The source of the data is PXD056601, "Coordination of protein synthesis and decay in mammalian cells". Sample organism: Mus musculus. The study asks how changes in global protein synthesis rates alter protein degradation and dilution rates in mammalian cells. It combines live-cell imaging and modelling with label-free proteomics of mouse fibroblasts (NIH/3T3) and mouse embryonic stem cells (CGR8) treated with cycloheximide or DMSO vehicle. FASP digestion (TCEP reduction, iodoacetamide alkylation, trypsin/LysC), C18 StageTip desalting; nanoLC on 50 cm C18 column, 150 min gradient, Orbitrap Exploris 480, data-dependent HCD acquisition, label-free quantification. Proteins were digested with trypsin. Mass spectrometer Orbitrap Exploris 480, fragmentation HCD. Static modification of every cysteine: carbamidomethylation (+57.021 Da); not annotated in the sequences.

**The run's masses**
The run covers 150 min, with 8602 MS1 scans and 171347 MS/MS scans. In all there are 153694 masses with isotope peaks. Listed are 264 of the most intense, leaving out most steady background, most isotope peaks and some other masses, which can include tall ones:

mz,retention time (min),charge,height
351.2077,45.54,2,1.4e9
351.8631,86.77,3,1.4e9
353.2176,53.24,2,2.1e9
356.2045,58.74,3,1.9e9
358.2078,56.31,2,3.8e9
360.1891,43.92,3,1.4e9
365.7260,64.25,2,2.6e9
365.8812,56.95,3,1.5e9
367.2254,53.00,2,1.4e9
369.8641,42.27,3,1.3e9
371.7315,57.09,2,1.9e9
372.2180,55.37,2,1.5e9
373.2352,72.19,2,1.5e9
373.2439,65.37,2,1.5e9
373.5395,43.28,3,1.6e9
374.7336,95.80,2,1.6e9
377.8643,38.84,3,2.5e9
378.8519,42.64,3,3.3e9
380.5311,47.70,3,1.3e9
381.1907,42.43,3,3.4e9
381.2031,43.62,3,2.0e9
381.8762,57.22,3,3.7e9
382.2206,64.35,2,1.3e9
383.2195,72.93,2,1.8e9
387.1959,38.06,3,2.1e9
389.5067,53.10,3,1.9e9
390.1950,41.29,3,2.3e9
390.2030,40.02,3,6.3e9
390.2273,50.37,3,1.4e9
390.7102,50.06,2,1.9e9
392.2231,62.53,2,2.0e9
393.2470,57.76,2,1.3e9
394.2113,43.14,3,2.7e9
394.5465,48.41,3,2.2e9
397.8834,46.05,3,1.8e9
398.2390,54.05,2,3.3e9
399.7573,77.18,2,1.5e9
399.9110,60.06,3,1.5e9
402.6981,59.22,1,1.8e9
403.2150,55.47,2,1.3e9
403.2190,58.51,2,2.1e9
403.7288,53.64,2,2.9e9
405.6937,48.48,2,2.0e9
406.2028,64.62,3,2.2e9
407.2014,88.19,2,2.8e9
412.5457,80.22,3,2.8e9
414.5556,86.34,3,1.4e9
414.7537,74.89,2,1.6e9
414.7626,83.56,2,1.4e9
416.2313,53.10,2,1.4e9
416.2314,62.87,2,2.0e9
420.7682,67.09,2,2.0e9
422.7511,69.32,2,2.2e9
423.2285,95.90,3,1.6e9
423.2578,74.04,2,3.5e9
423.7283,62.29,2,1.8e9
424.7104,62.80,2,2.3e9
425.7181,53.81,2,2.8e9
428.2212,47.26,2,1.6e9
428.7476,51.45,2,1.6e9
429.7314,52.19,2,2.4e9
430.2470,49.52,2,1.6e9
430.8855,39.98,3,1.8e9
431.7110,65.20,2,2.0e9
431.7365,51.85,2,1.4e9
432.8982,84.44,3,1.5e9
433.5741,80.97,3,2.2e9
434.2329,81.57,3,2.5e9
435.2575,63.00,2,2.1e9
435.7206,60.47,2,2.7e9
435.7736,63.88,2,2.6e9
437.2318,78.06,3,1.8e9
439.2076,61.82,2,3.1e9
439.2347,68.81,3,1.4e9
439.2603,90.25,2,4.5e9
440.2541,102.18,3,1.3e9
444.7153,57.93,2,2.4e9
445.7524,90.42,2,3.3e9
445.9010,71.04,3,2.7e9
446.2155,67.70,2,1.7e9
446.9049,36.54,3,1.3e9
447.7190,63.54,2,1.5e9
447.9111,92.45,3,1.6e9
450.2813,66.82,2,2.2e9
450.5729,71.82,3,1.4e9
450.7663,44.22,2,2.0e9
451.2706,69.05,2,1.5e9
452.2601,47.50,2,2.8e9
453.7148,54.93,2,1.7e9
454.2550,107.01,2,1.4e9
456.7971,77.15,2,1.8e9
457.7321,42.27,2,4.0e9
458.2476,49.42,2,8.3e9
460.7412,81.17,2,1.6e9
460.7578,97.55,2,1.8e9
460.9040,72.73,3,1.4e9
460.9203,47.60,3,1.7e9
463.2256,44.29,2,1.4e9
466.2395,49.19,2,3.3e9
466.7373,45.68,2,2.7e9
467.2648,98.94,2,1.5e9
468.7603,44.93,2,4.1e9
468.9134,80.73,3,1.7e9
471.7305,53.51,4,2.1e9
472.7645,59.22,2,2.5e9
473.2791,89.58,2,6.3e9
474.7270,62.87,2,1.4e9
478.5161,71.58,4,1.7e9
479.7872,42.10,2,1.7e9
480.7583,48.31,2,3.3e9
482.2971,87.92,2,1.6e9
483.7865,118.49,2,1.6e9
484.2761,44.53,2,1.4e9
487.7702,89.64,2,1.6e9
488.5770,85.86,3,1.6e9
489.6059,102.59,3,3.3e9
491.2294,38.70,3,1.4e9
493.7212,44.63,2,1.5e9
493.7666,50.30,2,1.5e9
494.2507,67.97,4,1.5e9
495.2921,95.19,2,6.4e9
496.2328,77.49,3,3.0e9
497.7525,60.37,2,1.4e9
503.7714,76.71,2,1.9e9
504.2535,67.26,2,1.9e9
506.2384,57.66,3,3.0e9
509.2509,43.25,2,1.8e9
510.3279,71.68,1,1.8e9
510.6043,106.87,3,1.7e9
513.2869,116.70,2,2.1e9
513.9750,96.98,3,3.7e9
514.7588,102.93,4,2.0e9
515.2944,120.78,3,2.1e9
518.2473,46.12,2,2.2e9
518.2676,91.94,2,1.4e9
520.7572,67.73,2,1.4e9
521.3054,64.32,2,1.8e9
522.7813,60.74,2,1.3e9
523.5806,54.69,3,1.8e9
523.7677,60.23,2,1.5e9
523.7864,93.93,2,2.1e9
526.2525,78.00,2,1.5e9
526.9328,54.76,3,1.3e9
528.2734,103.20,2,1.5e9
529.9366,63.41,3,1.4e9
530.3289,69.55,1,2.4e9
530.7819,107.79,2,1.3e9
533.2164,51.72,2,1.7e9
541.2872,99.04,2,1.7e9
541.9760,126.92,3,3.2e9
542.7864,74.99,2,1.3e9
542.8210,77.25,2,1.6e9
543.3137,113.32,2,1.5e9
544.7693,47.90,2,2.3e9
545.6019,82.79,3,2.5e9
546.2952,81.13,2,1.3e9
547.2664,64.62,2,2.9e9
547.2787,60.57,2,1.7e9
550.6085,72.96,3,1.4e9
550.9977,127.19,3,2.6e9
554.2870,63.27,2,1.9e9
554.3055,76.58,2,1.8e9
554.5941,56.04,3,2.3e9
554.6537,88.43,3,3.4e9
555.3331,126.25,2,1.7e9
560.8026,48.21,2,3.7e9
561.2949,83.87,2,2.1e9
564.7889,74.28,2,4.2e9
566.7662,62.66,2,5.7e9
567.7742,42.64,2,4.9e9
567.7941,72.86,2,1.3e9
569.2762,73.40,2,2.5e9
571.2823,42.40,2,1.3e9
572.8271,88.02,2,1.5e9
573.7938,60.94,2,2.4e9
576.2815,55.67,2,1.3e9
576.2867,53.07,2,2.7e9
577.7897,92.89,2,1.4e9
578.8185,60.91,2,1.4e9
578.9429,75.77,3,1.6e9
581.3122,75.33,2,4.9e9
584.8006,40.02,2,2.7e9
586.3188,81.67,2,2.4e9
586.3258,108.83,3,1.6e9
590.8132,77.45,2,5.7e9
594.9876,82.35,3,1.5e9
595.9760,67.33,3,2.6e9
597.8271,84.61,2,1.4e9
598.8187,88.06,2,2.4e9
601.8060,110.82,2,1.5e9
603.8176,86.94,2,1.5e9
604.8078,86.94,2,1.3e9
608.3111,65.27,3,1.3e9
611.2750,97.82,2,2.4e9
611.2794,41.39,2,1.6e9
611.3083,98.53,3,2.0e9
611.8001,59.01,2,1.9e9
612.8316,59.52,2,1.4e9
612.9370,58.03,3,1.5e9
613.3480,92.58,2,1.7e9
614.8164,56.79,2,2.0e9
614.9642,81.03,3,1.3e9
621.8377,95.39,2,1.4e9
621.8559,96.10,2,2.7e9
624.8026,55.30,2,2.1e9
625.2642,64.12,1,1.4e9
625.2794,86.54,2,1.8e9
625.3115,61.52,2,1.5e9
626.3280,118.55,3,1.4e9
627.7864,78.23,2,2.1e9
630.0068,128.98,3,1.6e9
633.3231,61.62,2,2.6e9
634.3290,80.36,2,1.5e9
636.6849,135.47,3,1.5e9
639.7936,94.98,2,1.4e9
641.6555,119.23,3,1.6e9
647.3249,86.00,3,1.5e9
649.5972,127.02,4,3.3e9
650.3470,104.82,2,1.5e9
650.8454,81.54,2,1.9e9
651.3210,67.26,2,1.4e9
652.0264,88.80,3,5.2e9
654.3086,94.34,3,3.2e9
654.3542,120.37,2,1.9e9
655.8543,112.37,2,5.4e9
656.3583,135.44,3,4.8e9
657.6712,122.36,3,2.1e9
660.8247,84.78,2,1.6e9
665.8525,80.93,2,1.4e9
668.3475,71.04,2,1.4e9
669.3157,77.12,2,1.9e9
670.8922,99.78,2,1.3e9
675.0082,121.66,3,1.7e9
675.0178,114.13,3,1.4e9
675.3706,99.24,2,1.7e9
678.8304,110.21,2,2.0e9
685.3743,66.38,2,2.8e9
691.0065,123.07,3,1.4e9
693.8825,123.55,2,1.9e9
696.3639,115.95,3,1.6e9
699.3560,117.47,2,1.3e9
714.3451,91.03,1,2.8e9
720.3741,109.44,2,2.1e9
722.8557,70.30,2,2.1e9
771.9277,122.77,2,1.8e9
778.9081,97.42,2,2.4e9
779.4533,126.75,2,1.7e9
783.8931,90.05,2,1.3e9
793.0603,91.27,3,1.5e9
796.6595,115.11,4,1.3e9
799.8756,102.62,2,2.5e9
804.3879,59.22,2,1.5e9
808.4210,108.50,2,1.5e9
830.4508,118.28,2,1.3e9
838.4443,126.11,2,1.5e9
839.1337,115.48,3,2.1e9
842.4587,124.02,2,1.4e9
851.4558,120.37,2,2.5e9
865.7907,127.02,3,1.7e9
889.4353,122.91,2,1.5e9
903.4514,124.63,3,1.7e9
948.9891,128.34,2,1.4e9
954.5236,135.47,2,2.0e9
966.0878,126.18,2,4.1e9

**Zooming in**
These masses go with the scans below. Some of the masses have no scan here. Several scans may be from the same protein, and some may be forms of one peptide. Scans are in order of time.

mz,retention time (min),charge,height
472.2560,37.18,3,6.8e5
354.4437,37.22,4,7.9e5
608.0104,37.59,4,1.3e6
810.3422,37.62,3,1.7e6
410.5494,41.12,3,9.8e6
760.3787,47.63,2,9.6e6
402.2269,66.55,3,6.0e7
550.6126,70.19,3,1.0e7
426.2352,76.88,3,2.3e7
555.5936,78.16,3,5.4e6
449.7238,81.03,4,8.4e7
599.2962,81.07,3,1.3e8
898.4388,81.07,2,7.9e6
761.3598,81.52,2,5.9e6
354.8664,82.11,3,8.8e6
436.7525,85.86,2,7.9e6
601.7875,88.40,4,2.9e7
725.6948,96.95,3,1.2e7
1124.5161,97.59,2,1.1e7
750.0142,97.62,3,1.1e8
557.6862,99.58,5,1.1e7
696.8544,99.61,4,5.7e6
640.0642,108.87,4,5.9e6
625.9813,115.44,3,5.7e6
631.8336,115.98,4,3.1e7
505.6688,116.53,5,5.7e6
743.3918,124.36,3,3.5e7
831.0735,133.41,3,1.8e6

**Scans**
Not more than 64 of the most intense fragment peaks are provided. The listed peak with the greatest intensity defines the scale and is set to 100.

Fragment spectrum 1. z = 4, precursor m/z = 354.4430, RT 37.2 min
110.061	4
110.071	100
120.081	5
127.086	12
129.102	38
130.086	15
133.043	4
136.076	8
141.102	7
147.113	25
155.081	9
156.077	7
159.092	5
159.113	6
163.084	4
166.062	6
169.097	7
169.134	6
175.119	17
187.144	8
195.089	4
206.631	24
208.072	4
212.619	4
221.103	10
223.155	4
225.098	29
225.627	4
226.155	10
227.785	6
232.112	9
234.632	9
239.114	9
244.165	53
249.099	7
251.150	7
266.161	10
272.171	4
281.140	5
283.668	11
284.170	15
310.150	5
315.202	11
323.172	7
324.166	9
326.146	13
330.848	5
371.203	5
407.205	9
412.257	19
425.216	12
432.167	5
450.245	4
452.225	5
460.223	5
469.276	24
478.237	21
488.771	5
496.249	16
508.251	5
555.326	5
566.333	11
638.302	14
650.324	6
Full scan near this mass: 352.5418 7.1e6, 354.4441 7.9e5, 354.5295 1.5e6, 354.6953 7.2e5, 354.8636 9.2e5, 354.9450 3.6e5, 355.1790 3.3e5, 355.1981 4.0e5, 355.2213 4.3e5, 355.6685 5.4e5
Ion assignments: 147.113 [y1+ +K], 284.170 [y2+ +H], 488.771 [y8++], 225.098 [b2+ +SH], 326.146 [b3+ +T], 460.223 [b8++], 129.102 [y1-H2O+], 130.086 [y1-NH3+], 266.161 [y2-H2O+], 508.251 [b5-H2O+], 110.071 [Imm-H]
Peptide candidates:
1. SHTLSQHQVIHK 90%
Protein: Zinc finger protein 11 (Zfp11, P10751)
Probably mixed in: SVHTAPGPAPK, 3+, precursor 354.53. Ions: 244.165 [y2+], 315.202 [y3+], 324.166 [b3+], 412.257 [y4+], 425.216 [b4+], 469.276 [y5+], 496.249 [b5+], 566.333 [y6+], 650.324 [b7+]

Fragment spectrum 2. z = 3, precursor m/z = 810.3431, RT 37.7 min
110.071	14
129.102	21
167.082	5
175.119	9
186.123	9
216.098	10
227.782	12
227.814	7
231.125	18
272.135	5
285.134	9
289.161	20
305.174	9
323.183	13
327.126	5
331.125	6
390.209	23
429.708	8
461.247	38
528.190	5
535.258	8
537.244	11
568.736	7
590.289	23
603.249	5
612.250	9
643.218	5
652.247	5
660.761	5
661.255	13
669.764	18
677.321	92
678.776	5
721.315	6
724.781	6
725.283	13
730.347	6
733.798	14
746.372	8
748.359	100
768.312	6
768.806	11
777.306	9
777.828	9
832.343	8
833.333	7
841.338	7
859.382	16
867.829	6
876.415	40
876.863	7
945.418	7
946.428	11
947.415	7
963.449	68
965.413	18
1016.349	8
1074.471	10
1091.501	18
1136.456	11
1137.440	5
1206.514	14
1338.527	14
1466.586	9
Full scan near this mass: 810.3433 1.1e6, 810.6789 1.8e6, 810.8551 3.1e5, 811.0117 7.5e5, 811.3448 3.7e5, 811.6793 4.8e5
Ion assignments: 175.119 [y1+ +R], 289.161 [y3+ +GG], 390.209 [y4+ +T], 461.247 [y5+ +A], 231.125 [y5++], 590.289 [y6+ +E], 677.321 [y7+ +S], 748.359 [y8+ +A], 876.415 [y9+ +Q], 963.449 [y10+ +S], 1091.501 [y11+ +Q], 1206.514 [y12+ +D], 186.123 [b2+ +GK], 323.183 [b3+ +H], 535.258 [b5+ +PD], 721.315 [b7+ +GE], 1136.456 [b11+], 568.736 [b11++], 612.250 [b12++ +S], 1338.527 [b13+ +D], 669.764 [b13++], 1466.586 [b14+ +Q], 733.798 [b14++], 777.306 [b15++ +S], 841.338 [b16++ +Q], 876.863 [b17++ +A], 272.135 [y3-NH3+], 730.347 [y8-H2O+], 859.382 [y9-NH3+], 429.708 [y9-H2O++], 946.428 [y10-NH3+], 1074.471 [y11-NH3+], 537.244 [y11-H2O++], 305.174 [b3-H2O+], 833.333 [b8-NH3+], 603.249 [b12-H2O++], 660.761 [b13-H2O++], 661.255 [b13-NH3++], 724.781 [b14-H2O++], 725.283 [b14-NH3++], 768.312 [b15-H2O++], 768.806 [b15-NH3++], 216.098 [internal QS], 331.125 [internal SDQ], 528.190 [internal PDGEE], 643.218 [internal PDGEED], 110.071 [Imm-H]
Peptide candidates:
1. GKHPDGEEDGNSDQSQASEATGGR 99%
Protein: Melanoma-associated antigen D1 (Maged2, Q9ER67)

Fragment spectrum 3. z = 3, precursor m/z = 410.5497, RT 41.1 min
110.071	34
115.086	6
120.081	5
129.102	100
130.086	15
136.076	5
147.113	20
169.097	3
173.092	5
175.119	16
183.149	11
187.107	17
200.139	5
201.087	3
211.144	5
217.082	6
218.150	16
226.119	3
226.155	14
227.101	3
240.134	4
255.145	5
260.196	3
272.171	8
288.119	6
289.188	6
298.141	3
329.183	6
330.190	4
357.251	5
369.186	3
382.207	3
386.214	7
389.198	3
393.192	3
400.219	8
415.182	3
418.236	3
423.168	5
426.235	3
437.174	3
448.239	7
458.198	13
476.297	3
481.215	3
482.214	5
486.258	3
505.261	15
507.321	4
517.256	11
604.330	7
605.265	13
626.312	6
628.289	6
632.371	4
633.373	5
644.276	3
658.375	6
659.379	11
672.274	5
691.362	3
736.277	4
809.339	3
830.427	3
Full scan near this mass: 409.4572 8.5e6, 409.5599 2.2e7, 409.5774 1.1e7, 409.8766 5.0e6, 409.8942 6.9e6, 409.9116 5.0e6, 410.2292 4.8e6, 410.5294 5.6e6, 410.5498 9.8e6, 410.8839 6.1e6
Ion assignments: 147.113 [y1+ +K], 218.150 [y2+ +A], 289.188 [y3+ +A], 505.261 [y5+ +SE], 604.330 [y6+ +V], 830.427 [y8+ +PE], 201.087 [b2+ +AE], 329.183 [b3+ +K], 400.219 [b4+ +A], 626.312 [b6+ +PE], 129.102 [y1-H2O+], 130.086 [y1-NH3+], 200.139 [y2-H2O+], 382.207 [b4-H2O+], 240.134 [b5-H2O++], 173.092 [a2+], 288.119 [internal SEA], 298.141 [internal APE], 426.235 [internal EKAP]
Peptide candidates:
1. AEKAPEVSEAAK 99%
Protein: Melanoma-associated antigen D1 (Maged2, Q9ER67)

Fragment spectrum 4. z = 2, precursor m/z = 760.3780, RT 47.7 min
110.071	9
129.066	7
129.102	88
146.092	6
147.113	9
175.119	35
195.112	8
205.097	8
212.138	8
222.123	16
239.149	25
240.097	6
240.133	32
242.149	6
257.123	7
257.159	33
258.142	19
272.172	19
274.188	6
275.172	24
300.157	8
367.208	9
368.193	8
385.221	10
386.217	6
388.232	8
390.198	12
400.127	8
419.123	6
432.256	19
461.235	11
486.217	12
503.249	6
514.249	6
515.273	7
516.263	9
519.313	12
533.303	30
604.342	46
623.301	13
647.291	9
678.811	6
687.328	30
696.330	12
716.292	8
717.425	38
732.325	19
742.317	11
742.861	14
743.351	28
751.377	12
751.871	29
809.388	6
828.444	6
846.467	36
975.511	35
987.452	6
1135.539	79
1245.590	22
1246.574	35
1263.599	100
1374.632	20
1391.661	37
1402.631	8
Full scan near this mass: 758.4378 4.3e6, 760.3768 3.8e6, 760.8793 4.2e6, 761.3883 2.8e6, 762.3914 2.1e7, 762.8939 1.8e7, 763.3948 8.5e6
Ion assignments: 175.119 [y1+ +R], 274.188 [y2+ +V], 432.256 [y4+ +GT], 533.303 [y5+ +T], 604.342 [y6+ +A], 717.425 [y7+ +L], 846.467 [y8+ +E], 975.511 [y9+ +E], 1135.539 [y10+ +C], 1263.599 [y11+ +Q], 1391.661 [y12+ +Q], 696.330 [y12++], 257.159 [b2+ +KQ], 385.221 [b3+ +Q], 987.452 [b8+], 1246.574 [b11+ +TGT], 1245.590 [y11-H2O+], 623.301 [y11-H2O++], 1374.632 [y12-NH3+], 687.328 [y12-H2O++], 239.149 [b2-H2O+], 240.133 [b2-NH3+], 367.208 [b3-H2O+], 368.193 [b3-NH3+], 751.377 [precursor-H2O++], 751.871 [precursor-NH3++], 257.123 [internal QQ], 258.142 [internal GTV], 419.123 [internal CEE]
Peptide candidates:
1. KQQCEELATGTVR 99%
Protein: Sorting nexin-4 (Snx4, Q91YJ2)

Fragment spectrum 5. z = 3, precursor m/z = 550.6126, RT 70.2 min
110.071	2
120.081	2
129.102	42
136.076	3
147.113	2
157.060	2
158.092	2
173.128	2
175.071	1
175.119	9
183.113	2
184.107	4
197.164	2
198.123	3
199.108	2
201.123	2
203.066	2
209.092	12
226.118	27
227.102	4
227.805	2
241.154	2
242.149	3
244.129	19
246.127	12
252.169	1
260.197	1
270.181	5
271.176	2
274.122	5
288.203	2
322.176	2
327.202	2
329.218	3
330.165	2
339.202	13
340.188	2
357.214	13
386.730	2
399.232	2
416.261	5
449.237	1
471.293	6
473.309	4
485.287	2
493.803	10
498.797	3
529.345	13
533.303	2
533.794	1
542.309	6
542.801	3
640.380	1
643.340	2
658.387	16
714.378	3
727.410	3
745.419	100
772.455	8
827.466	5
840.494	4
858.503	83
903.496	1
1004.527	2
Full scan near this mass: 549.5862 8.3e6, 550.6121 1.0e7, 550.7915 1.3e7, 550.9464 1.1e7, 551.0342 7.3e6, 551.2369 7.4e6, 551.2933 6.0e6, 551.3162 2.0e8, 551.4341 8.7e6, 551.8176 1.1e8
Ion assignments: 147.113 [y1+ +K], 473.309 [y4+ +PTK], 772.455 [y7+ +PTT], 386.730 [y7++], 903.496 [y8+ +M], 1004.527 [y9+ +T], 203.066 [b2+ +SD], 129.102 [y1-H2O+], 658.387 [y6-NH3+], 175.071 [a2+]
Peptide candidates:
1. SDLQAMTMPTTPTKK 90%
Protein: Melanoma-associated antigen D1 (Maged2, Q9ER67)

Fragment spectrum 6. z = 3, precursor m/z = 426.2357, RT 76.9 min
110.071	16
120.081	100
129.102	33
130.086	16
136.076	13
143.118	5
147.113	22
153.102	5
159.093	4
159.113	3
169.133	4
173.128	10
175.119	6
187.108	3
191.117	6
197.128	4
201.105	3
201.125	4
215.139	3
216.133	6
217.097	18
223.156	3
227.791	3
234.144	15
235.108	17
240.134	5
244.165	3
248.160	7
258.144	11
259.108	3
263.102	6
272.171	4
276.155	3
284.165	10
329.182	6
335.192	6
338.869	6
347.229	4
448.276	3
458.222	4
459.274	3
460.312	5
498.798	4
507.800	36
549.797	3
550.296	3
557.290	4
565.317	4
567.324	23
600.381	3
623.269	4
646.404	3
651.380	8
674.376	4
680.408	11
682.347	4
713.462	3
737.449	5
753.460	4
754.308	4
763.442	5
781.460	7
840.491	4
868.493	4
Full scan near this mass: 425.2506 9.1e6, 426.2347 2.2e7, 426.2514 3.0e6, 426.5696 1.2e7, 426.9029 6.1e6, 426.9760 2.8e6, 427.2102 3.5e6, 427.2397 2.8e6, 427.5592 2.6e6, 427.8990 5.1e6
Ion assignments: 147.113 [y1+ +K], 234.144 [y2+ +S], 335.192 [y3+ +T], 448.276 [y4+ +I], 459.274 [y8++], 507.800 [y9++ +P], 338.869 [y9+++], 565.317 [y10++ +D], 263.102 [b2+ +FD], 129.102 [y1-H2O+], 130.086 [y1-NH3+], 216.133 [y2-H2O+], 159.093 [y3-H2O++], 498.798 [y9-H2O++], 235.108 [a2+], 169.133 [internal PV-CO], 197.128 [internal PV], 215.139 [internal IT], 567.324 [internal PVRVD], 680.408 [internal PVRVDI], 120.081 [Imm-F]
Peptide candidates:
1. FDPVRVDITSK 99%
Protein: Endoplasmic reticulum membrane protein complex subunit 7 (Emc7, Q9EP72)

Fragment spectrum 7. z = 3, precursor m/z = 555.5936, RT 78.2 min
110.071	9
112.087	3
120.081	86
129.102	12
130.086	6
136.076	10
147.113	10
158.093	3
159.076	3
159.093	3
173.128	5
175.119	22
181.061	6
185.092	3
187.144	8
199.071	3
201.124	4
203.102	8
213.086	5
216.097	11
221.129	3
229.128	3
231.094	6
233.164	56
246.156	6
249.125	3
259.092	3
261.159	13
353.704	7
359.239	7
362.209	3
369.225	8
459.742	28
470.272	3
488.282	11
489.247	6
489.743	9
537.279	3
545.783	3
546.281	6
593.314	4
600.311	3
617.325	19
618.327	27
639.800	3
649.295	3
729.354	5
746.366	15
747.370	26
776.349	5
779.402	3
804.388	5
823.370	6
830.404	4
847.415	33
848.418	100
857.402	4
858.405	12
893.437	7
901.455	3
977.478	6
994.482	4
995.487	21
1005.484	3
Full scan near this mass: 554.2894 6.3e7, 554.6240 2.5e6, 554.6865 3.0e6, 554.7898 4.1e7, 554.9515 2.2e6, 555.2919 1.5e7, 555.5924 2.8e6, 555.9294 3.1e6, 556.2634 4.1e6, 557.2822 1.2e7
Ion assignments: 175.119 [y1+ +R], 353.704 [y5++], 459.742 [y7++ +PD], 639.800 [y10++ +NMD], 776.349 [y13++ +SAD], 201.124 [b2+ +LS], 158.093 [y1-NH3+], 901.455 [y7-NH3+], 173.128 [a2+], 112.087 [Imm-R-NH3], 120.081 [Imm-F]
Peptide candidates:
1. LSADNMDPDFVERR 90%
Protein: Sorting nexin-4 (Snx4, Q91YJ2)
Probably mixed in: LFTEEELAR, 2+, precursor 554.29. Ions: 246.156 [y2+], 261.159 [b2+], 359.239 [y3+], 362.209 [b3+], 488.282 [y4+], 617.325 [y5+], 746.366 [y6+], 847.415 [y7+], 994.482 [y8+]

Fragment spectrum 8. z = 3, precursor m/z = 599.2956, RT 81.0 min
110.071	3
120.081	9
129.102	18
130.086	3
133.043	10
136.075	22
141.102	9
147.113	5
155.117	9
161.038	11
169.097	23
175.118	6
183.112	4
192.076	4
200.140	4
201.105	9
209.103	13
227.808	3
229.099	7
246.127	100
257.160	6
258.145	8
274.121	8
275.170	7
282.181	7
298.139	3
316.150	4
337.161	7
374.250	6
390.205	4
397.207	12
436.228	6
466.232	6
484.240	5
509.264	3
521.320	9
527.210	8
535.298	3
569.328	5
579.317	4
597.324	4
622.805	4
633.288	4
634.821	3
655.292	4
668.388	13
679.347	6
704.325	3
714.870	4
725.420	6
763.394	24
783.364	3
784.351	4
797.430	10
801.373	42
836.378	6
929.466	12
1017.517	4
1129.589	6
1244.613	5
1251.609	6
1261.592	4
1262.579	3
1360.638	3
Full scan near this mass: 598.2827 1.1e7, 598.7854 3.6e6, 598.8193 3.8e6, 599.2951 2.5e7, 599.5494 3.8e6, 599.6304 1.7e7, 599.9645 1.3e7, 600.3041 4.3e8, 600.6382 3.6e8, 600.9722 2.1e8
Ion assignments: 175.118 [y1+ +R], 374.250 [y3+ +AK], 521.320 [y4+ +F], 668.388 [y5+ +F], 797.430 [y6+ +E], 1017.517 [y8+ +GY], 509.264 [y8++], 1261.592 [y10+ +ED], 1360.638 [y11+ +V], 209.103 [b2+ +AH], 337.161 [b3+ +Q], 436.228 [b4+ +V], 535.298 [b5+ +V], 836.378 [b8+ +EDG], 110.071 [Imm-H], 120.081 [Imm-F], 136.075 [Imm-Y]
Peptide candidates:
1. AHQVVEDGYEFFAKR 99%
Protein: Serine/threonine-protein phosphatase PP1-alpha catalytic subunit (Ppp1ca, P62137) (or a close relative)

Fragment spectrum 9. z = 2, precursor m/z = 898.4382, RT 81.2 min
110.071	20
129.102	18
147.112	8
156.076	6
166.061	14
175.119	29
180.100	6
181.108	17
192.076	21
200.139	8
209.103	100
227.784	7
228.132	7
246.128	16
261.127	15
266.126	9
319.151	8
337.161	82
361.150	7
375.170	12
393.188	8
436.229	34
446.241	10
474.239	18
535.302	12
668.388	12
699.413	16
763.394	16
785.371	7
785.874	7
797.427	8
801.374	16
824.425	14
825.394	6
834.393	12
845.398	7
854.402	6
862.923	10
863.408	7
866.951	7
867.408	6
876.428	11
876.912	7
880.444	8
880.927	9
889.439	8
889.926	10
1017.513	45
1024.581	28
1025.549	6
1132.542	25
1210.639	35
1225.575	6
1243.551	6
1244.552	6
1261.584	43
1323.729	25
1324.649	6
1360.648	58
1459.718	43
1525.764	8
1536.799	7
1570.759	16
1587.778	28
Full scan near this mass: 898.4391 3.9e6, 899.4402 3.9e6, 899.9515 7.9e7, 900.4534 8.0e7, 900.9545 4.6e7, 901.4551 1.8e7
Same neutral mass as scan 8, at another charge and at about the same time. Recurring here: scan 8's b4+, b5+, y1+, y5+, y6+, y8+, y10+ and y11+.
Ion assignments: 175.119 [y1+ +R], 668.388 [y5+], 797.427 [y6+ +E], 1017.513 [y8+ +GY], 1132.542 [y9+ +D], 1261.584 [y10+ +E], 1360.648 [y11+ +V], 1459.718 [y12+ +V], 1587.778 [y13+ +Q], 862.923 [y14++ +H], 209.103 [b2+ +AH], 337.161 [b3+ +Q], 436.229 [b4+ +V], 535.302 [b5+ +V], 1244.552 [y10-NH3+], 1570.759 [y13-NH3+], 785.874 [y13-NH3++], 854.402 [y14-NH3++], 319.151 [b3-H2O+], 181.108 [a2+], 889.439 [precursor-H2O++], 889.926 [precursor-NH3++], 200.139 [internal AK], 228.132 [internal QV], 266.126 [internal HQ], 110.071 [Imm-H]
Peptide candidates:
1. AHQVVEDGYEFFAKR 99%
Protein: Serine/threonine-protein phosphatase PP1-alpha catalytic subunit (Ppp1ca, P62137) (or a close relative)

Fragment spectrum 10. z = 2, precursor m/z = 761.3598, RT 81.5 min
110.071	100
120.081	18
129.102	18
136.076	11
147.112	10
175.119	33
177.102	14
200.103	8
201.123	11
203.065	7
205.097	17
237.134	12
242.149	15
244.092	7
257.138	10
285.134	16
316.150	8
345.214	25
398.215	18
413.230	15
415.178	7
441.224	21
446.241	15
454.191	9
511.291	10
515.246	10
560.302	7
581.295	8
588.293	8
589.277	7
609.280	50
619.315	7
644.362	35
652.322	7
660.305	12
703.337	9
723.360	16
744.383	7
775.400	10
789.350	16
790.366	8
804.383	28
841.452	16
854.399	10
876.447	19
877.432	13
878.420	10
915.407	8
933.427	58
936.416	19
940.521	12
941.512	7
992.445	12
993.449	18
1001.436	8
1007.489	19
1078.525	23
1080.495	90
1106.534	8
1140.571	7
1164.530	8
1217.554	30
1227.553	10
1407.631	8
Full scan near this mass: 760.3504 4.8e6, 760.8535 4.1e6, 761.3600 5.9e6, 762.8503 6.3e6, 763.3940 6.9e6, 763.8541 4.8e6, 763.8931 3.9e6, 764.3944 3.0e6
Compared with scan 5, this peptide measures about 128.11 Da lighter. The peaks in common include that scan's b2+ and y1+. Moved by the same mass: scan 5's y8+ to 775.400 (y7+ here).
Ion assignments: 147.112 [y1+ +K], 345.214 [y3+ +PT], 644.362 [y6+ +PTT], 775.400 [y7+ +M], 876.447 [y8+ +T], 1007.489 [y9+ +M], 1078.525 [y10+ +A], 203.065 [b2+ +SD], 316.150 [b3+ +L], 515.246 [b5+ +QA], 129.102 [y1-H2O+]
Peptide candidates:
1. SDLQAMTMPTTPTK 90%
Protein: Melanoma-associated antigen D1 (Maged2, Q9ER67)

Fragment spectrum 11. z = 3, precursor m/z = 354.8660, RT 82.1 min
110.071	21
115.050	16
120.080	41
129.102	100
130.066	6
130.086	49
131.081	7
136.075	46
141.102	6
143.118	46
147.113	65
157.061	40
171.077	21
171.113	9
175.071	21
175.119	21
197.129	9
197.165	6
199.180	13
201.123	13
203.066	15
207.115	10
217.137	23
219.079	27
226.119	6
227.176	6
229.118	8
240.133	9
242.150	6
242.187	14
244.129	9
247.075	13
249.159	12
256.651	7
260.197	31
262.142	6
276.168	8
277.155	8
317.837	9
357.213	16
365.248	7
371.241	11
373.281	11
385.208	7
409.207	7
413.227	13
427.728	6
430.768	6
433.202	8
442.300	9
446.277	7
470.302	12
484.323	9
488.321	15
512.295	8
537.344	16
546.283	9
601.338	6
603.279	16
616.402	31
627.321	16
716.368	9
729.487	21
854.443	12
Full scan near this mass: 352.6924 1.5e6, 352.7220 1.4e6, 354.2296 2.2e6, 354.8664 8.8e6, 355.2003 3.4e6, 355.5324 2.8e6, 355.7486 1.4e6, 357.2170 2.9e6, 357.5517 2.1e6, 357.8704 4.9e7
Ion assignments: 147.113 [y1+ +K], 260.197 [y2+ +I], 373.281 [y3+ +I], 616.402 [y5+ +KD], 729.487 [y6+ +L], 365.248 [y6++], 430.768 [y7++ +M], 203.066 [b2+ +SD], 129.102 [y1-H2O+], 130.086 [y1-NH3+], 242.187 [y2-H2O+], 470.302 [y4-H2O+], 175.071 [a2+], 357.213 [internal LKD]
Peptide candidates:
1. SDMLKDIIK 99%
Protein: Melanoma-associated antigen D1 (Maged2, Q9ER67)

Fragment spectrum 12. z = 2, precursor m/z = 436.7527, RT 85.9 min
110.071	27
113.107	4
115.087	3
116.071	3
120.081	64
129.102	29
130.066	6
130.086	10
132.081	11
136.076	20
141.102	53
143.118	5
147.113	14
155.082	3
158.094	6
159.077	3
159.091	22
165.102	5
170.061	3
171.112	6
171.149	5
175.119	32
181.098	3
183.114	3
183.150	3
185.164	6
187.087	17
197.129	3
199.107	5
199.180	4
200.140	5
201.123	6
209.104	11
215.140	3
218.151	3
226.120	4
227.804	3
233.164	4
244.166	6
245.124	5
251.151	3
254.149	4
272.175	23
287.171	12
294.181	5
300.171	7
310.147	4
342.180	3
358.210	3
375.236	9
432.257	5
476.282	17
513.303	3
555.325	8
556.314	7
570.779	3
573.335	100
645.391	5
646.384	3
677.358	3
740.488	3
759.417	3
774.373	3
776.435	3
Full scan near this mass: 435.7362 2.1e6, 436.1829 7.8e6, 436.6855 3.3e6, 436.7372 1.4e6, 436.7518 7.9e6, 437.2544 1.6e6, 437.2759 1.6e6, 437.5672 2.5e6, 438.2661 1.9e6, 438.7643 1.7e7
Ion assignments: 175.119 [y1+ +R], 375.236 [y3+ +LS], 476.282 [y4+ +T], 573.335 [y5+ +P], 287.171 [y5++], 759.417 [y6+ +W], 300.171 [b2+ +LW], 158.094 [y1-NH3+], 245.124 [y2-NH3+], 358.210 [y3-NH3+], 555.325 [y5-H2O+], 556.314 [y5-NH3+], 272.175 [a2+], 159.091 [Imm-W]
Peptide candidates:
1. LWPTLSR 99%
Protein: Myotubularin-related protein 5 (Sbf1, Q6ZPE2)

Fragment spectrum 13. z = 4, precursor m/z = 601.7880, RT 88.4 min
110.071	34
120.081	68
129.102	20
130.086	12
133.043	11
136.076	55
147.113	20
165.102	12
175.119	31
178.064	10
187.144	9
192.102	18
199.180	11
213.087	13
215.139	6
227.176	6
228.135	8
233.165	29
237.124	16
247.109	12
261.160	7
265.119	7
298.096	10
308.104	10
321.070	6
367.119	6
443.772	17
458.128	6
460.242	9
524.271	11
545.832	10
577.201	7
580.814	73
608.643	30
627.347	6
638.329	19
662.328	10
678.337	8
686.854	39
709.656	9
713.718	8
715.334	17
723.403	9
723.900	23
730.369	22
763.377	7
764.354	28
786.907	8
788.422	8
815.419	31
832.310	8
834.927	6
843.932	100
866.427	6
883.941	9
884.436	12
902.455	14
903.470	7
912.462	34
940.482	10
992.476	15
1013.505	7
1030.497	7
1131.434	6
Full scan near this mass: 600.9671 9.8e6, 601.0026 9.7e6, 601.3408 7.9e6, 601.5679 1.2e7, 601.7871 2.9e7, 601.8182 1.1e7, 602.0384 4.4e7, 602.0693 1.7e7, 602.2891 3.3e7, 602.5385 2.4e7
Ion assignments: 175.119 [y1+ +R], 460.242 [y7++], 524.271 [y8++ +Q], 580.814 [y9++ +L], 638.329 [y10++ +D], 686.854 [y11++ +P], 730.369 [y12++ +S], 786.907 [y13++ +L], 815.419 [y14++ +G], 843.932 [y15++ +G], 912.462 [y16++ +H], 608.643 [y16+++], 992.476 [y17++ +C], 715.334 [y18+++ +C], 764.354 [y19+++ +F], 261.160 [b2+ +IF], 902.455 [y7-NH3+], 678.337 [y11-NH3++], 834.927 [y15-H2O++], 233.165 [a2+], 213.087 [internal PD], 228.135 [internal GGL], 298.096 [internal CH], 308.104 [internal FC], 321.070 [internal CC], 458.128 [internal CCH], 110.071 [Imm-H], 120.081 [Imm-F], 133.043 [Imm-C(cam)]
Peptide candidates:
1. IFCCHGGLSPDLQSMEQIRR 99%
Protein: Serine/threonine-protein phosphatase PP1-alpha catalytic subunit (Ppp1ca, P62137) (or a close relative)

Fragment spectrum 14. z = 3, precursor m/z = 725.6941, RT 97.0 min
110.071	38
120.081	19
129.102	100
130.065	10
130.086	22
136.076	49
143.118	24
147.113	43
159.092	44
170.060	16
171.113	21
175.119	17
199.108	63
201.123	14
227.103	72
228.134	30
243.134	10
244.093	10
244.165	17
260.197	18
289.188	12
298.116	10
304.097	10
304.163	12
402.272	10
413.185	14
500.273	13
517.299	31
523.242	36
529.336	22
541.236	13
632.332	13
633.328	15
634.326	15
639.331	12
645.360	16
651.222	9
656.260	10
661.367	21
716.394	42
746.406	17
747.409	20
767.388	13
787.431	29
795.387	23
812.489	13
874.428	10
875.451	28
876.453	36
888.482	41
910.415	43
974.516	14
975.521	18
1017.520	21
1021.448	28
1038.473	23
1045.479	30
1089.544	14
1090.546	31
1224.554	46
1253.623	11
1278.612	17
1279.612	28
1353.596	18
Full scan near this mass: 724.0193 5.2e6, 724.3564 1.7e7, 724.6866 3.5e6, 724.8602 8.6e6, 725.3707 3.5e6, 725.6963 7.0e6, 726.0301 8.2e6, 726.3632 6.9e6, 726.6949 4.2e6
Ion assignments: 147.113 [y1+ +K], 289.188 [y3+ +AA], 402.272 [y4+ +L], 517.299 [y5+ +D], 645.360 [y6+ +Q], 716.394 [y7+ +A], 787.431 [y8+ +A], 888.482 [y9+ +T], 1017.520 [y10+ +E], 639.331 [b5+], 767.388 [b6+ +Q], 1045.479 [b8+ +YD], 523.242 [b8++], 129.102 [y1-H2O+], 130.086 [y1-NH3+], 201.123 [y2-NH3+], 500.273 [y5-NH3+], 110.071 [Imm-H], 136.076 [Imm-Y]
Peptide candidates:
1. KHELMQYDLETAAQDLAAK 99%
Protein: Sorting nexin-4 (Snx4, Q91YJ2)
Probably mixed in: VAGMDVELTVEER, 2+, precursor 724.35. Ions: 171.113 [b2+], 175.119 [y1+], 228.134 [b3+], 304.163 [y2+], 746.406 [y6+], 875.451 [y7+], 974.516 [y8+], 1089.544 [y9+]

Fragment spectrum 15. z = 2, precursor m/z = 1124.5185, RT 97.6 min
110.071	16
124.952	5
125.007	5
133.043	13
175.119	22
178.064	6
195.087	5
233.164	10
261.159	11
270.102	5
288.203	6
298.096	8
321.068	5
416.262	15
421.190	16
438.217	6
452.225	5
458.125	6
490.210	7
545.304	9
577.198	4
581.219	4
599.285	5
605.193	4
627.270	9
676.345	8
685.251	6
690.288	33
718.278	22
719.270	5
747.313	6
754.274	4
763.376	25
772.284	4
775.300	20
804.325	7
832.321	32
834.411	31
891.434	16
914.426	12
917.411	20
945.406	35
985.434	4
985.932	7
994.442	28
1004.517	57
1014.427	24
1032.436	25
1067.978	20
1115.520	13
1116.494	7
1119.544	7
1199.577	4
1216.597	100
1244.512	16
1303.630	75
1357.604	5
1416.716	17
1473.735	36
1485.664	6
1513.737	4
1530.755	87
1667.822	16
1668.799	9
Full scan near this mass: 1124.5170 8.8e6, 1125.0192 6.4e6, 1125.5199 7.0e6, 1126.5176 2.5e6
Compared with scan 13, this peptide measures about 156.10 Da lighter. Shared peaks include that scan's b2+ and y1+. Shifted by that mass, divided by the ion's charge: that scan's y16++ to 834.411 (y15++ here), y17++ to 914.426 (y16++ here).
Ion assignments: 175.119 [y1+ +R], 288.203 [y2+ +I], 416.262 [y3+ +Q], 545.304 [y4+ +E], 676.345 [y5+ +M], 763.376 [y6+ +S], 891.434 [y7+ +Q], 1004.517 [y8+ +L], 1119.544 [y9+ +D], 1216.597 [y10+ +P], 1303.630 [y11+ +S], 1416.716 [y12+ +L], 1473.735 [y13+ +G], 1530.755 [y14+ +G], 1667.822 [y15+ +H], 834.411 [y15++], 914.426 [y16++ +C], 994.442 [y17++ +C], 1067.978 [y18++ +F], 261.159 [b2+ +IF], 421.190 [b3+ +C], 581.219 [b4+ +C], 718.278 [b5+ +H], 775.300 [b6+ +G], 832.321 [b7+ +G], 945.406 [b8+ +L], 1032.436 [b9+ +S], 1244.512 [b11+ +PD], 1357.604 [b12+ +L], 1485.664 [b13+ +Q], 1199.577 [y10-NH3+], 1513.737 [y14-NH3+], 985.434 [y17-H2O++], 985.932 [y17-NH3++], 1014.427 [b9-H2O+], 233.164 [a2+], 690.288 [a5+], 804.325 [a7+], 917.411 [a8+], 1115.520 [precursor-H2O++], 195.087 [internal HG], 270.102 [internal CH-CO], 298.096 [internal CH], 321.068 [internal CC], 458.125 [internal CCH], 605.193 [internal FCCH], 110.071 [Imm-H], 133.043 [Imm-C(cam)]
Peptide candidates:
1. IFCCHGGLSPDLQSMEQIR 99%
Protein: Serine/threonine-protein phosphatase PP1-alpha catalytic subunit (Ppp1ca, P62137) (or a close relative)

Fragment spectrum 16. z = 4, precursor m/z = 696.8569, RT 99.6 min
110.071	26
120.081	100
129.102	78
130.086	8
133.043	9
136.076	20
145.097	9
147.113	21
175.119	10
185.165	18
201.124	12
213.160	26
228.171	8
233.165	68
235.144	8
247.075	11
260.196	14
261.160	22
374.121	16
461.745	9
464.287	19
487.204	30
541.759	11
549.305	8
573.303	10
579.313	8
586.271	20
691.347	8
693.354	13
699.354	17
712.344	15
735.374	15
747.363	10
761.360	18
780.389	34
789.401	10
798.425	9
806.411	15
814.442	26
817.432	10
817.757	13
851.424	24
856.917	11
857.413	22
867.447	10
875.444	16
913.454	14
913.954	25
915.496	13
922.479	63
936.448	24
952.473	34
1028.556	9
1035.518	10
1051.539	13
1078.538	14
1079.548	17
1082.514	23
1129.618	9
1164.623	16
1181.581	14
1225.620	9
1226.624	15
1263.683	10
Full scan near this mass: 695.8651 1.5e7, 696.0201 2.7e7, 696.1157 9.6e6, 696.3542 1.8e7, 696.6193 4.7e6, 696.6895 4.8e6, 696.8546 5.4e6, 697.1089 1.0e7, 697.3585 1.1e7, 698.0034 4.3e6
Ion assignments: 147.113 [y1+ +K], 260.196 [y2+ +I], 464.287 [y4+ +GF], 579.313 [y5+ +D], 693.354 [y6+ +N], 780.389 [y7+ +S], 851.424 [y8+ +A], 952.473 [y9+ +T], 1051.539 [y10+ +V], 1164.623 [y11+ +L], 1263.683 [y12+ +V], 875.444 [y16++], 228.171 [b2+ +VK], 573.303 [b5+ +DMV], 936.448 [b8+ +SFE], 1035.518 [b9+ +V], 761.360 [b13++], 129.102 [y1-H2O+], 130.086 [y1-NH3+], 789.401 [b7-H2O+], 487.204 [internal PDHH], 586.271 [internal PDHHV], 699.354 [internal PDHHVL], 110.071 [Imm-H], 120.081 [Imm-F]
Peptide candidates:
1. VKDMVSFEVPDHHVLVTASNDGFIK 99%
Protein: p21-activated protein kinase-interacting protein 1 (Pak1ip1, Q9DCE5)

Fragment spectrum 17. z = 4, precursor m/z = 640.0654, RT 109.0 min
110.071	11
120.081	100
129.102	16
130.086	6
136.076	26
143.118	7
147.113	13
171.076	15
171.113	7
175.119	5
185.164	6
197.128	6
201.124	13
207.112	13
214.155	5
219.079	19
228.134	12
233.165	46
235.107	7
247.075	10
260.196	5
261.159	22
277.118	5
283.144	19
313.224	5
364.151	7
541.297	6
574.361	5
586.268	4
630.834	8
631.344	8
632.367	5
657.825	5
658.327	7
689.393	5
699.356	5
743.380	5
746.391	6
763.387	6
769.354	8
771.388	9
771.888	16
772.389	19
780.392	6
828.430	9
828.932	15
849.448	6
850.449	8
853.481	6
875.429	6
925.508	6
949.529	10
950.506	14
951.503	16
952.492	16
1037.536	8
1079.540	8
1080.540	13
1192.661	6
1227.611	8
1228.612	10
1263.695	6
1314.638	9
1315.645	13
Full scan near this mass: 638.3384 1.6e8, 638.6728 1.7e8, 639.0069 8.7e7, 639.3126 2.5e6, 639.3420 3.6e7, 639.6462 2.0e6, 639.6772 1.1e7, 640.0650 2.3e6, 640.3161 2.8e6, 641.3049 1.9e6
Compared with scan 16, this peptide measures about 227.17 Da lighter. Recurring here: scan 16's y1+, y2+, y7+ and y12+.
Ion assignments: 147.113 [y1+ +K], 260.196 [y2+ +I], 780.392 [y7+], 1263.695 [y12+], 247.075 [b2+ +DM], 129.102 [y1-H2O+], 130.086 [y1-NH3+], 219.079 [a2+], 364.151 [internal SFE], 699.356 [internal PDHHVL], 110.071 [Imm-H], 120.081 [Imm-F]
Peptide candidates:
1. DMVSFEVPDHHVLVTASNDGFIK 90%
Protein: p21-activated protein kinase-interacting protein 1 (Pak1ip1, Q9DCE5)

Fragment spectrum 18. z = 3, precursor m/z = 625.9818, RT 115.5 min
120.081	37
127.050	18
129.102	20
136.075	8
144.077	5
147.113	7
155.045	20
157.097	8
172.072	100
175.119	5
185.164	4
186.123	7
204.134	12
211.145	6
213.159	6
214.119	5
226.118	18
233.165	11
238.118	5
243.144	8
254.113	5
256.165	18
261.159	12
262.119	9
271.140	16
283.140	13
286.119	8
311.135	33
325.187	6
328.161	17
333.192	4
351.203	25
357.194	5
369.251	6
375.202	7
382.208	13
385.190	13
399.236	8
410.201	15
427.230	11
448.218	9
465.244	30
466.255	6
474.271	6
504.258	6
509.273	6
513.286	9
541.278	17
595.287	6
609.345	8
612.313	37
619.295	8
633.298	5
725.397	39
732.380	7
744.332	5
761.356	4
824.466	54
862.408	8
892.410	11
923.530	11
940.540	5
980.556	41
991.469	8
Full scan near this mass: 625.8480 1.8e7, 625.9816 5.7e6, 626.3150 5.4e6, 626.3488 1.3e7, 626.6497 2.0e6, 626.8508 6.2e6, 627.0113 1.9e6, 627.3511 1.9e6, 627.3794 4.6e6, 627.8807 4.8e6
Ion assignments: 147.113 [y1+ +K], 333.192 [y2+ +W], 504.258 [y4+ +GN], 633.298 [y5+ +E], 761.356 [y6+ +Q], 862.408 [y7+ +T], 129.102 [y1-H2O+], 744.332 [y6-NH3+], 226.118 [b2-H2O+], 120.081 [Imm-F], 136.075 [Imm-Y]
Peptide candidates:
1. DKIFYSFLTQEGNWK 90%
Protein: Sorting nexin-4 (Snx4, Q91YJ2)
Probably mixed in: GNVGVVLFNFGK, 2+, precursor 625.85. Ions: 172.072 [b2+], 204.134 [y2+], 271.140 [b3+], 328.161 [b4+], 351.203 [y3+], 427.230 [b5+], 465.244 [y4+], 612.313 [y5+], 725.397 [y6+], 824.466 [y7+], 923.530 [y8+], 980.556 [y9+]

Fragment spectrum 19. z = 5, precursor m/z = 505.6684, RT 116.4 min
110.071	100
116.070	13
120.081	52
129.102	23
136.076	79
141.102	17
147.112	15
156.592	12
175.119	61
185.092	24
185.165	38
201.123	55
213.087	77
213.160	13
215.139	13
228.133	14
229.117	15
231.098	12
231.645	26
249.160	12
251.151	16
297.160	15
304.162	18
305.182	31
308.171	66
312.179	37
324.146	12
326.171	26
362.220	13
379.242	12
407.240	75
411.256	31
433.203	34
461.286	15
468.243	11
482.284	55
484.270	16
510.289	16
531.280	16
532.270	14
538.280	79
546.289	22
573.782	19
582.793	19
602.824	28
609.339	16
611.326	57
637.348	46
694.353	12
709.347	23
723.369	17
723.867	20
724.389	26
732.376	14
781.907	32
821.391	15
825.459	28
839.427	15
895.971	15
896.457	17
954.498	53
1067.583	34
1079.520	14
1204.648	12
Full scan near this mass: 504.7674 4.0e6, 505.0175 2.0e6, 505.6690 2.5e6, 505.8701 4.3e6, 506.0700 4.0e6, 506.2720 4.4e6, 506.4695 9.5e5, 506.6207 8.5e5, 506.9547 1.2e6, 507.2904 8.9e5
Ion assignments: 175.119 [y1+ +R], 312.179 [y2+ +H], 156.592 [y2++], 482.284 [y4+ +AV], 611.326 [y5+ +E], 825.459 [y7+ +TL], 954.498 [y8+ +E], 1067.583 [y9+ +I], 1204.648 [y10+ +H], 602.824 [y10++], 732.376 [y12++ +QM], 781.907 [y13++ +V], 895.971 [y15++ +DI], 308.171 [b3+ +GLH], 407.240 [b4+ +V], 538.280 [b5+ +M], 637.348 [b6+ +V], 297.160 [y5-H2O++], 723.369 [y12-H2O++], 723.867 [y12-NH3++], 379.242 [a4+], 510.289 [a5+], 185.092 [internal PD-CO], 185.165 [internal IV-CO], 201.123 [internal DI-CO], 213.087 [internal PD], 213.160 [internal IV], 215.139 [internal TL], 228.133 [internal VQ], 229.117 [internal DI], 231.098 [internal ET], 251.151 [internal LH], 326.171 [internal PDI], 110.071 [Imm-H]
Peptide candidates:
1. GLHVMVPDIVQMHIETLEAVHR 99%
Protein: Myotubularin-related protein 5 (Sbf1, Q6ZPE2)

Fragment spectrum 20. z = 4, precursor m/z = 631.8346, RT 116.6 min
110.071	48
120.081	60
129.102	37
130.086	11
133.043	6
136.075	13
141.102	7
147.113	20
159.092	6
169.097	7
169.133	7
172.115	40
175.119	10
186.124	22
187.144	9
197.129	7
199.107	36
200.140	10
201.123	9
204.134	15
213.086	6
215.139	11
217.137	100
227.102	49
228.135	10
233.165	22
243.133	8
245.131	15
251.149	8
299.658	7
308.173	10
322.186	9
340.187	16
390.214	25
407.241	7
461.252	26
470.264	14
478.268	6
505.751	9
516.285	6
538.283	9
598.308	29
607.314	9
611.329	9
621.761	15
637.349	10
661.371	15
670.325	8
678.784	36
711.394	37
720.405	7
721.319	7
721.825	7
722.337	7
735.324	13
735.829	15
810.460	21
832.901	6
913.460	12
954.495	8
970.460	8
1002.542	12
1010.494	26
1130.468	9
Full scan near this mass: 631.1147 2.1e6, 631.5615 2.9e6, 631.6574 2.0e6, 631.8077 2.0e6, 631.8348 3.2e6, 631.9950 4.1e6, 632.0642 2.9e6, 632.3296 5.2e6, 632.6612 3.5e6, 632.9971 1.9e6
Same neutral mass as scan 19, at another charge and at about the same time. Shared peaks include that scan's b3+, b4+, b5+, b6+, y1+, y5+ and y8+.
Ion assignments: 175.119 [y1+ +R], 611.329 [y5+], 954.495 [y8+ +ETL], 308.173 [b3+ +GLH], 407.241 [b4+ +V], 538.283 [b5+ +M], 637.349 [b6+ +V], 110.071 [Imm-H]
Peptide candidates:
1. GLHVMVPDIVQMHIETLEAVHR 90%
Protein: Myotubularin-related protein 5 (Sbf1, Q6ZPE2)
Probably mixed in: MLPELFQCHGSADNLVLHAWGK, 4+, precursor 631.56. Ions: 147.113 [y1+], 204.134 [y2+], 245.131 [b2+], 390.214 [y3+], 461.252 [y4+], 598.308 [y5+], 711.394 [y6+], 810.460 [y7+]

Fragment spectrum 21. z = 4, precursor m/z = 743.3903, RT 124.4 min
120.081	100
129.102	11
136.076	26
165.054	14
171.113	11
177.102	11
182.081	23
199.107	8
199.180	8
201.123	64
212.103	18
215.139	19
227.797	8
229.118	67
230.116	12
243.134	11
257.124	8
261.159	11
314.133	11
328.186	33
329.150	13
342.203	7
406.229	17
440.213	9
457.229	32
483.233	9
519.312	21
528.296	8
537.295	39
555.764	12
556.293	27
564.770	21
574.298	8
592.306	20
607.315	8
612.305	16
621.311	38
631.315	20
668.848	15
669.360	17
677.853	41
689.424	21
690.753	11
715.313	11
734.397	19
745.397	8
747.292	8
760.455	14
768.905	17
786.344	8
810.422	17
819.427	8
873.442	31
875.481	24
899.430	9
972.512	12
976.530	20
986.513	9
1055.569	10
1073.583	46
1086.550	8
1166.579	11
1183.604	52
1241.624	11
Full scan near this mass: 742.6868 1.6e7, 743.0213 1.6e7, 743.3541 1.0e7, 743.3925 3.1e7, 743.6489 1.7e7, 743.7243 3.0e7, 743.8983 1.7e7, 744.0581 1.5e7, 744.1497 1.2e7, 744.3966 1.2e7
Ion assignments: 406.229 [y4+], 519.312 [y5+ +L], 689.424 [y7+ +GI], 760.455 [y8+ +A], 875.481 [y9+ +D], 976.530 [y10+ +T], 1073.583 [y11+ +P], 537.295 [y11++], 243.134 [b2+ +EI], 483.233 [b8++], 564.770 [b9++ +Y], 1241.624 [b10+ +I], 621.311 [b10++], 677.853 [b11++ +L], 734.397 [b12++ +L], 129.102 [y1-H2O+], 1055.569 [y11-H2O+], 555.764 [b9-H2O++], 612.305 [b10-H2O++], 668.848 [b11-H2O++], 768.905 [b13-H2O++], 819.427 [b14-H2O++], 215.139 [a2+], 314.133 [internal PTD], 136.076 [Imm-Y]
Peptide candidates:
1. EIDKNDHLYILLSTLEPTDAGILGTTK 90%
Protein: Melanoma-associated antigen D1 (Maged2, Q9ER67)
Probably mixed in: DIVEVLFTQPNVELNQQNK, 3+, precursor 743.39. Ions: 229.118 [b2+], 328.186 [b3+], 457.229 [b4+], 556.293 [b5+], 631.315 [y5+], 873.442 [y7+], 972.512 [y8+], 1086.550 [y9+], 1183.604 [y10+]

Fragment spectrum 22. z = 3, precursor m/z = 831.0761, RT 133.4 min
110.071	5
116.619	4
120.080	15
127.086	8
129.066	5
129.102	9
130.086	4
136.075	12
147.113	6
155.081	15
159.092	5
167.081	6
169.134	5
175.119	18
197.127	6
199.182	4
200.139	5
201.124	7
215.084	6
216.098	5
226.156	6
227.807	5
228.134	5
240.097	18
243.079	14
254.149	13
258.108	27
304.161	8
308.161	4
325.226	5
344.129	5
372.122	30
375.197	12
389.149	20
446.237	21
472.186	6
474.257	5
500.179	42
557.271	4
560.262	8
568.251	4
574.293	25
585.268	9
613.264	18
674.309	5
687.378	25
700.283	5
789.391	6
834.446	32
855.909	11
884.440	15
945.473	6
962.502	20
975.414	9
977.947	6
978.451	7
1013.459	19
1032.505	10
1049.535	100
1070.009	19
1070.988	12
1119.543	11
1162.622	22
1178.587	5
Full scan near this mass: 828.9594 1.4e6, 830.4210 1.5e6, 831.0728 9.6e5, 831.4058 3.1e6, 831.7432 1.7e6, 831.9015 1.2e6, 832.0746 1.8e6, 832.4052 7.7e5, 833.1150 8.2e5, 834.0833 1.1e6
Ion assignments: 147.113 [y1+ +K], 474.257 [y4+ +ETP], 789.391 [y7+ +EVS], 129.102 [y1-H2O+], 130.086 [y1-NH3+], 226.156 [y2-H2O+]
Peptide candidates:
1. DSGSVMQDLLTVTQNLEVSETPK 60%
Protein: Melanoma-associated antigen D1 (Maged2, Q9ER67), if the peptide is right

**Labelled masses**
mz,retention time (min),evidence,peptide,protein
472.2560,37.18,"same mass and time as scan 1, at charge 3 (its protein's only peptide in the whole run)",SHTLSQHQVIHK,Zfp11 (rests on one peptide)
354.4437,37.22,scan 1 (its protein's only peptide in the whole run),SHTLSQHQVIHK,Zfp11 (rests on one peptide)
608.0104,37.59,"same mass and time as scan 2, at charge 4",GKHPDGEEDGNSDQSQASEATGGR,Maged2
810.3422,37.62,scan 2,GKHPDGEEDGNSDQSQASEATGGR,Maged2
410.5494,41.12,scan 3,AEKAPEVSEAAK,Maged2
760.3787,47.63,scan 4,KQQCEELATGTVR,Snx4
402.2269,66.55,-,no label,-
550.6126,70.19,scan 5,SDLQAMTMPTTPTKK,Maged2
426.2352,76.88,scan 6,FDPVRVDITSK,Emc7
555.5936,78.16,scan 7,LSADNMDPDFVERR,Snx4
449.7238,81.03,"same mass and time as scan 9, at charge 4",AHQVVEDGYEFFAKR,Ppp1ca (or a close relative)
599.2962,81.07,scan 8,AHQVVEDGYEFFAKR,Ppp1ca (or a close relative)
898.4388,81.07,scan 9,AHQVVEDGYEFFAKR,Ppp1ca (or a close relative)
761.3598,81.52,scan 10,SDLQAMTMPTTPTK,Maged2
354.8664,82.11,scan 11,SDMLKDIIK,Maged2
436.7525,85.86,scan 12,LWPTLSR,Sbf1
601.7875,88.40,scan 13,IFCCHGGLSPDLQSMEQIRR,Ppp1ca (or a close relative)
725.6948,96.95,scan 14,KHELMQYDLETAAQDLAAK,Snx4
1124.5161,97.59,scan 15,IFCCHGGLSPDLQSMEQIR,Ppp1ca (or a close relative)
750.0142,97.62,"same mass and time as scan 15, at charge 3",IFCCHGGLSPDLQSMEQIR,Ppp1ca (or a close relative)
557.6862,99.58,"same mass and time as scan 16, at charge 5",VKDMVSFEVPDHHVLVTASNDGFIK,Pak1ip1
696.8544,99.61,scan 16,VKDMVSFEVPDHHVLVTASNDGFIK,Pak1ip1
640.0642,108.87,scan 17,DMVSFEVPDHHVLVTASNDGFIK,Pak1ip1
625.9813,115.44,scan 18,DKIFYSFLTQEGNWK,Snx4
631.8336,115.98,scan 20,GLHVMVPDIVQMHIETLEAVHR,Sbf1
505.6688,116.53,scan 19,GLHVMVPDIVQMHIETLEAVHR,Sbf1
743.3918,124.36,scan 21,EIDKNDHLYILLSTLEPTDAGILGTTK,Maged2
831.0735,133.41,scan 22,DSGSVMQDLLTVTQNLEVSETPK (uncertain),"Maged2, if the peptide is right"

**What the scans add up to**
- Scans 2, 3, 5, 10, 11 and 21: 6 peptides of Melanoma-associated antigen D1 (Maged2, Q9ER67). These scans cover residues 45-56, 111-125, 180-203, 303-311 and 338-364 of its 616 residues. Scan 22 may belong here too.
- Scans 4, 7, 14 and 18: 4 peptides of Sorting nexin-4 (Snx4, Q91YJ2). These scans cover residues 141-154, 174-188 and 320-351 of its 450 residues.
- Scans 8, 9, 13 and 15: 3 peptides of Serine/threonine-protein phosphatase PP1-alpha catalytic subunit (Ppp1ca, P62137). These scans cover residues 169-188 and 247-261 of its 330 residues. Each could also come from a close relative.
- Scans 12, 19 and 20: 2 peptides of Myotubularin-related protein 5 (Sbf1, Q6ZPE2). These scans cover residues 733-739 and 850-871 of its 1867 residues.
- Scans 16 and 17: 2 peptides of p21-activated protein kinase-interacting protein 1 (Pak1ip1, Q9DCE5). These scans cover residues 248-272 of its 382 residues.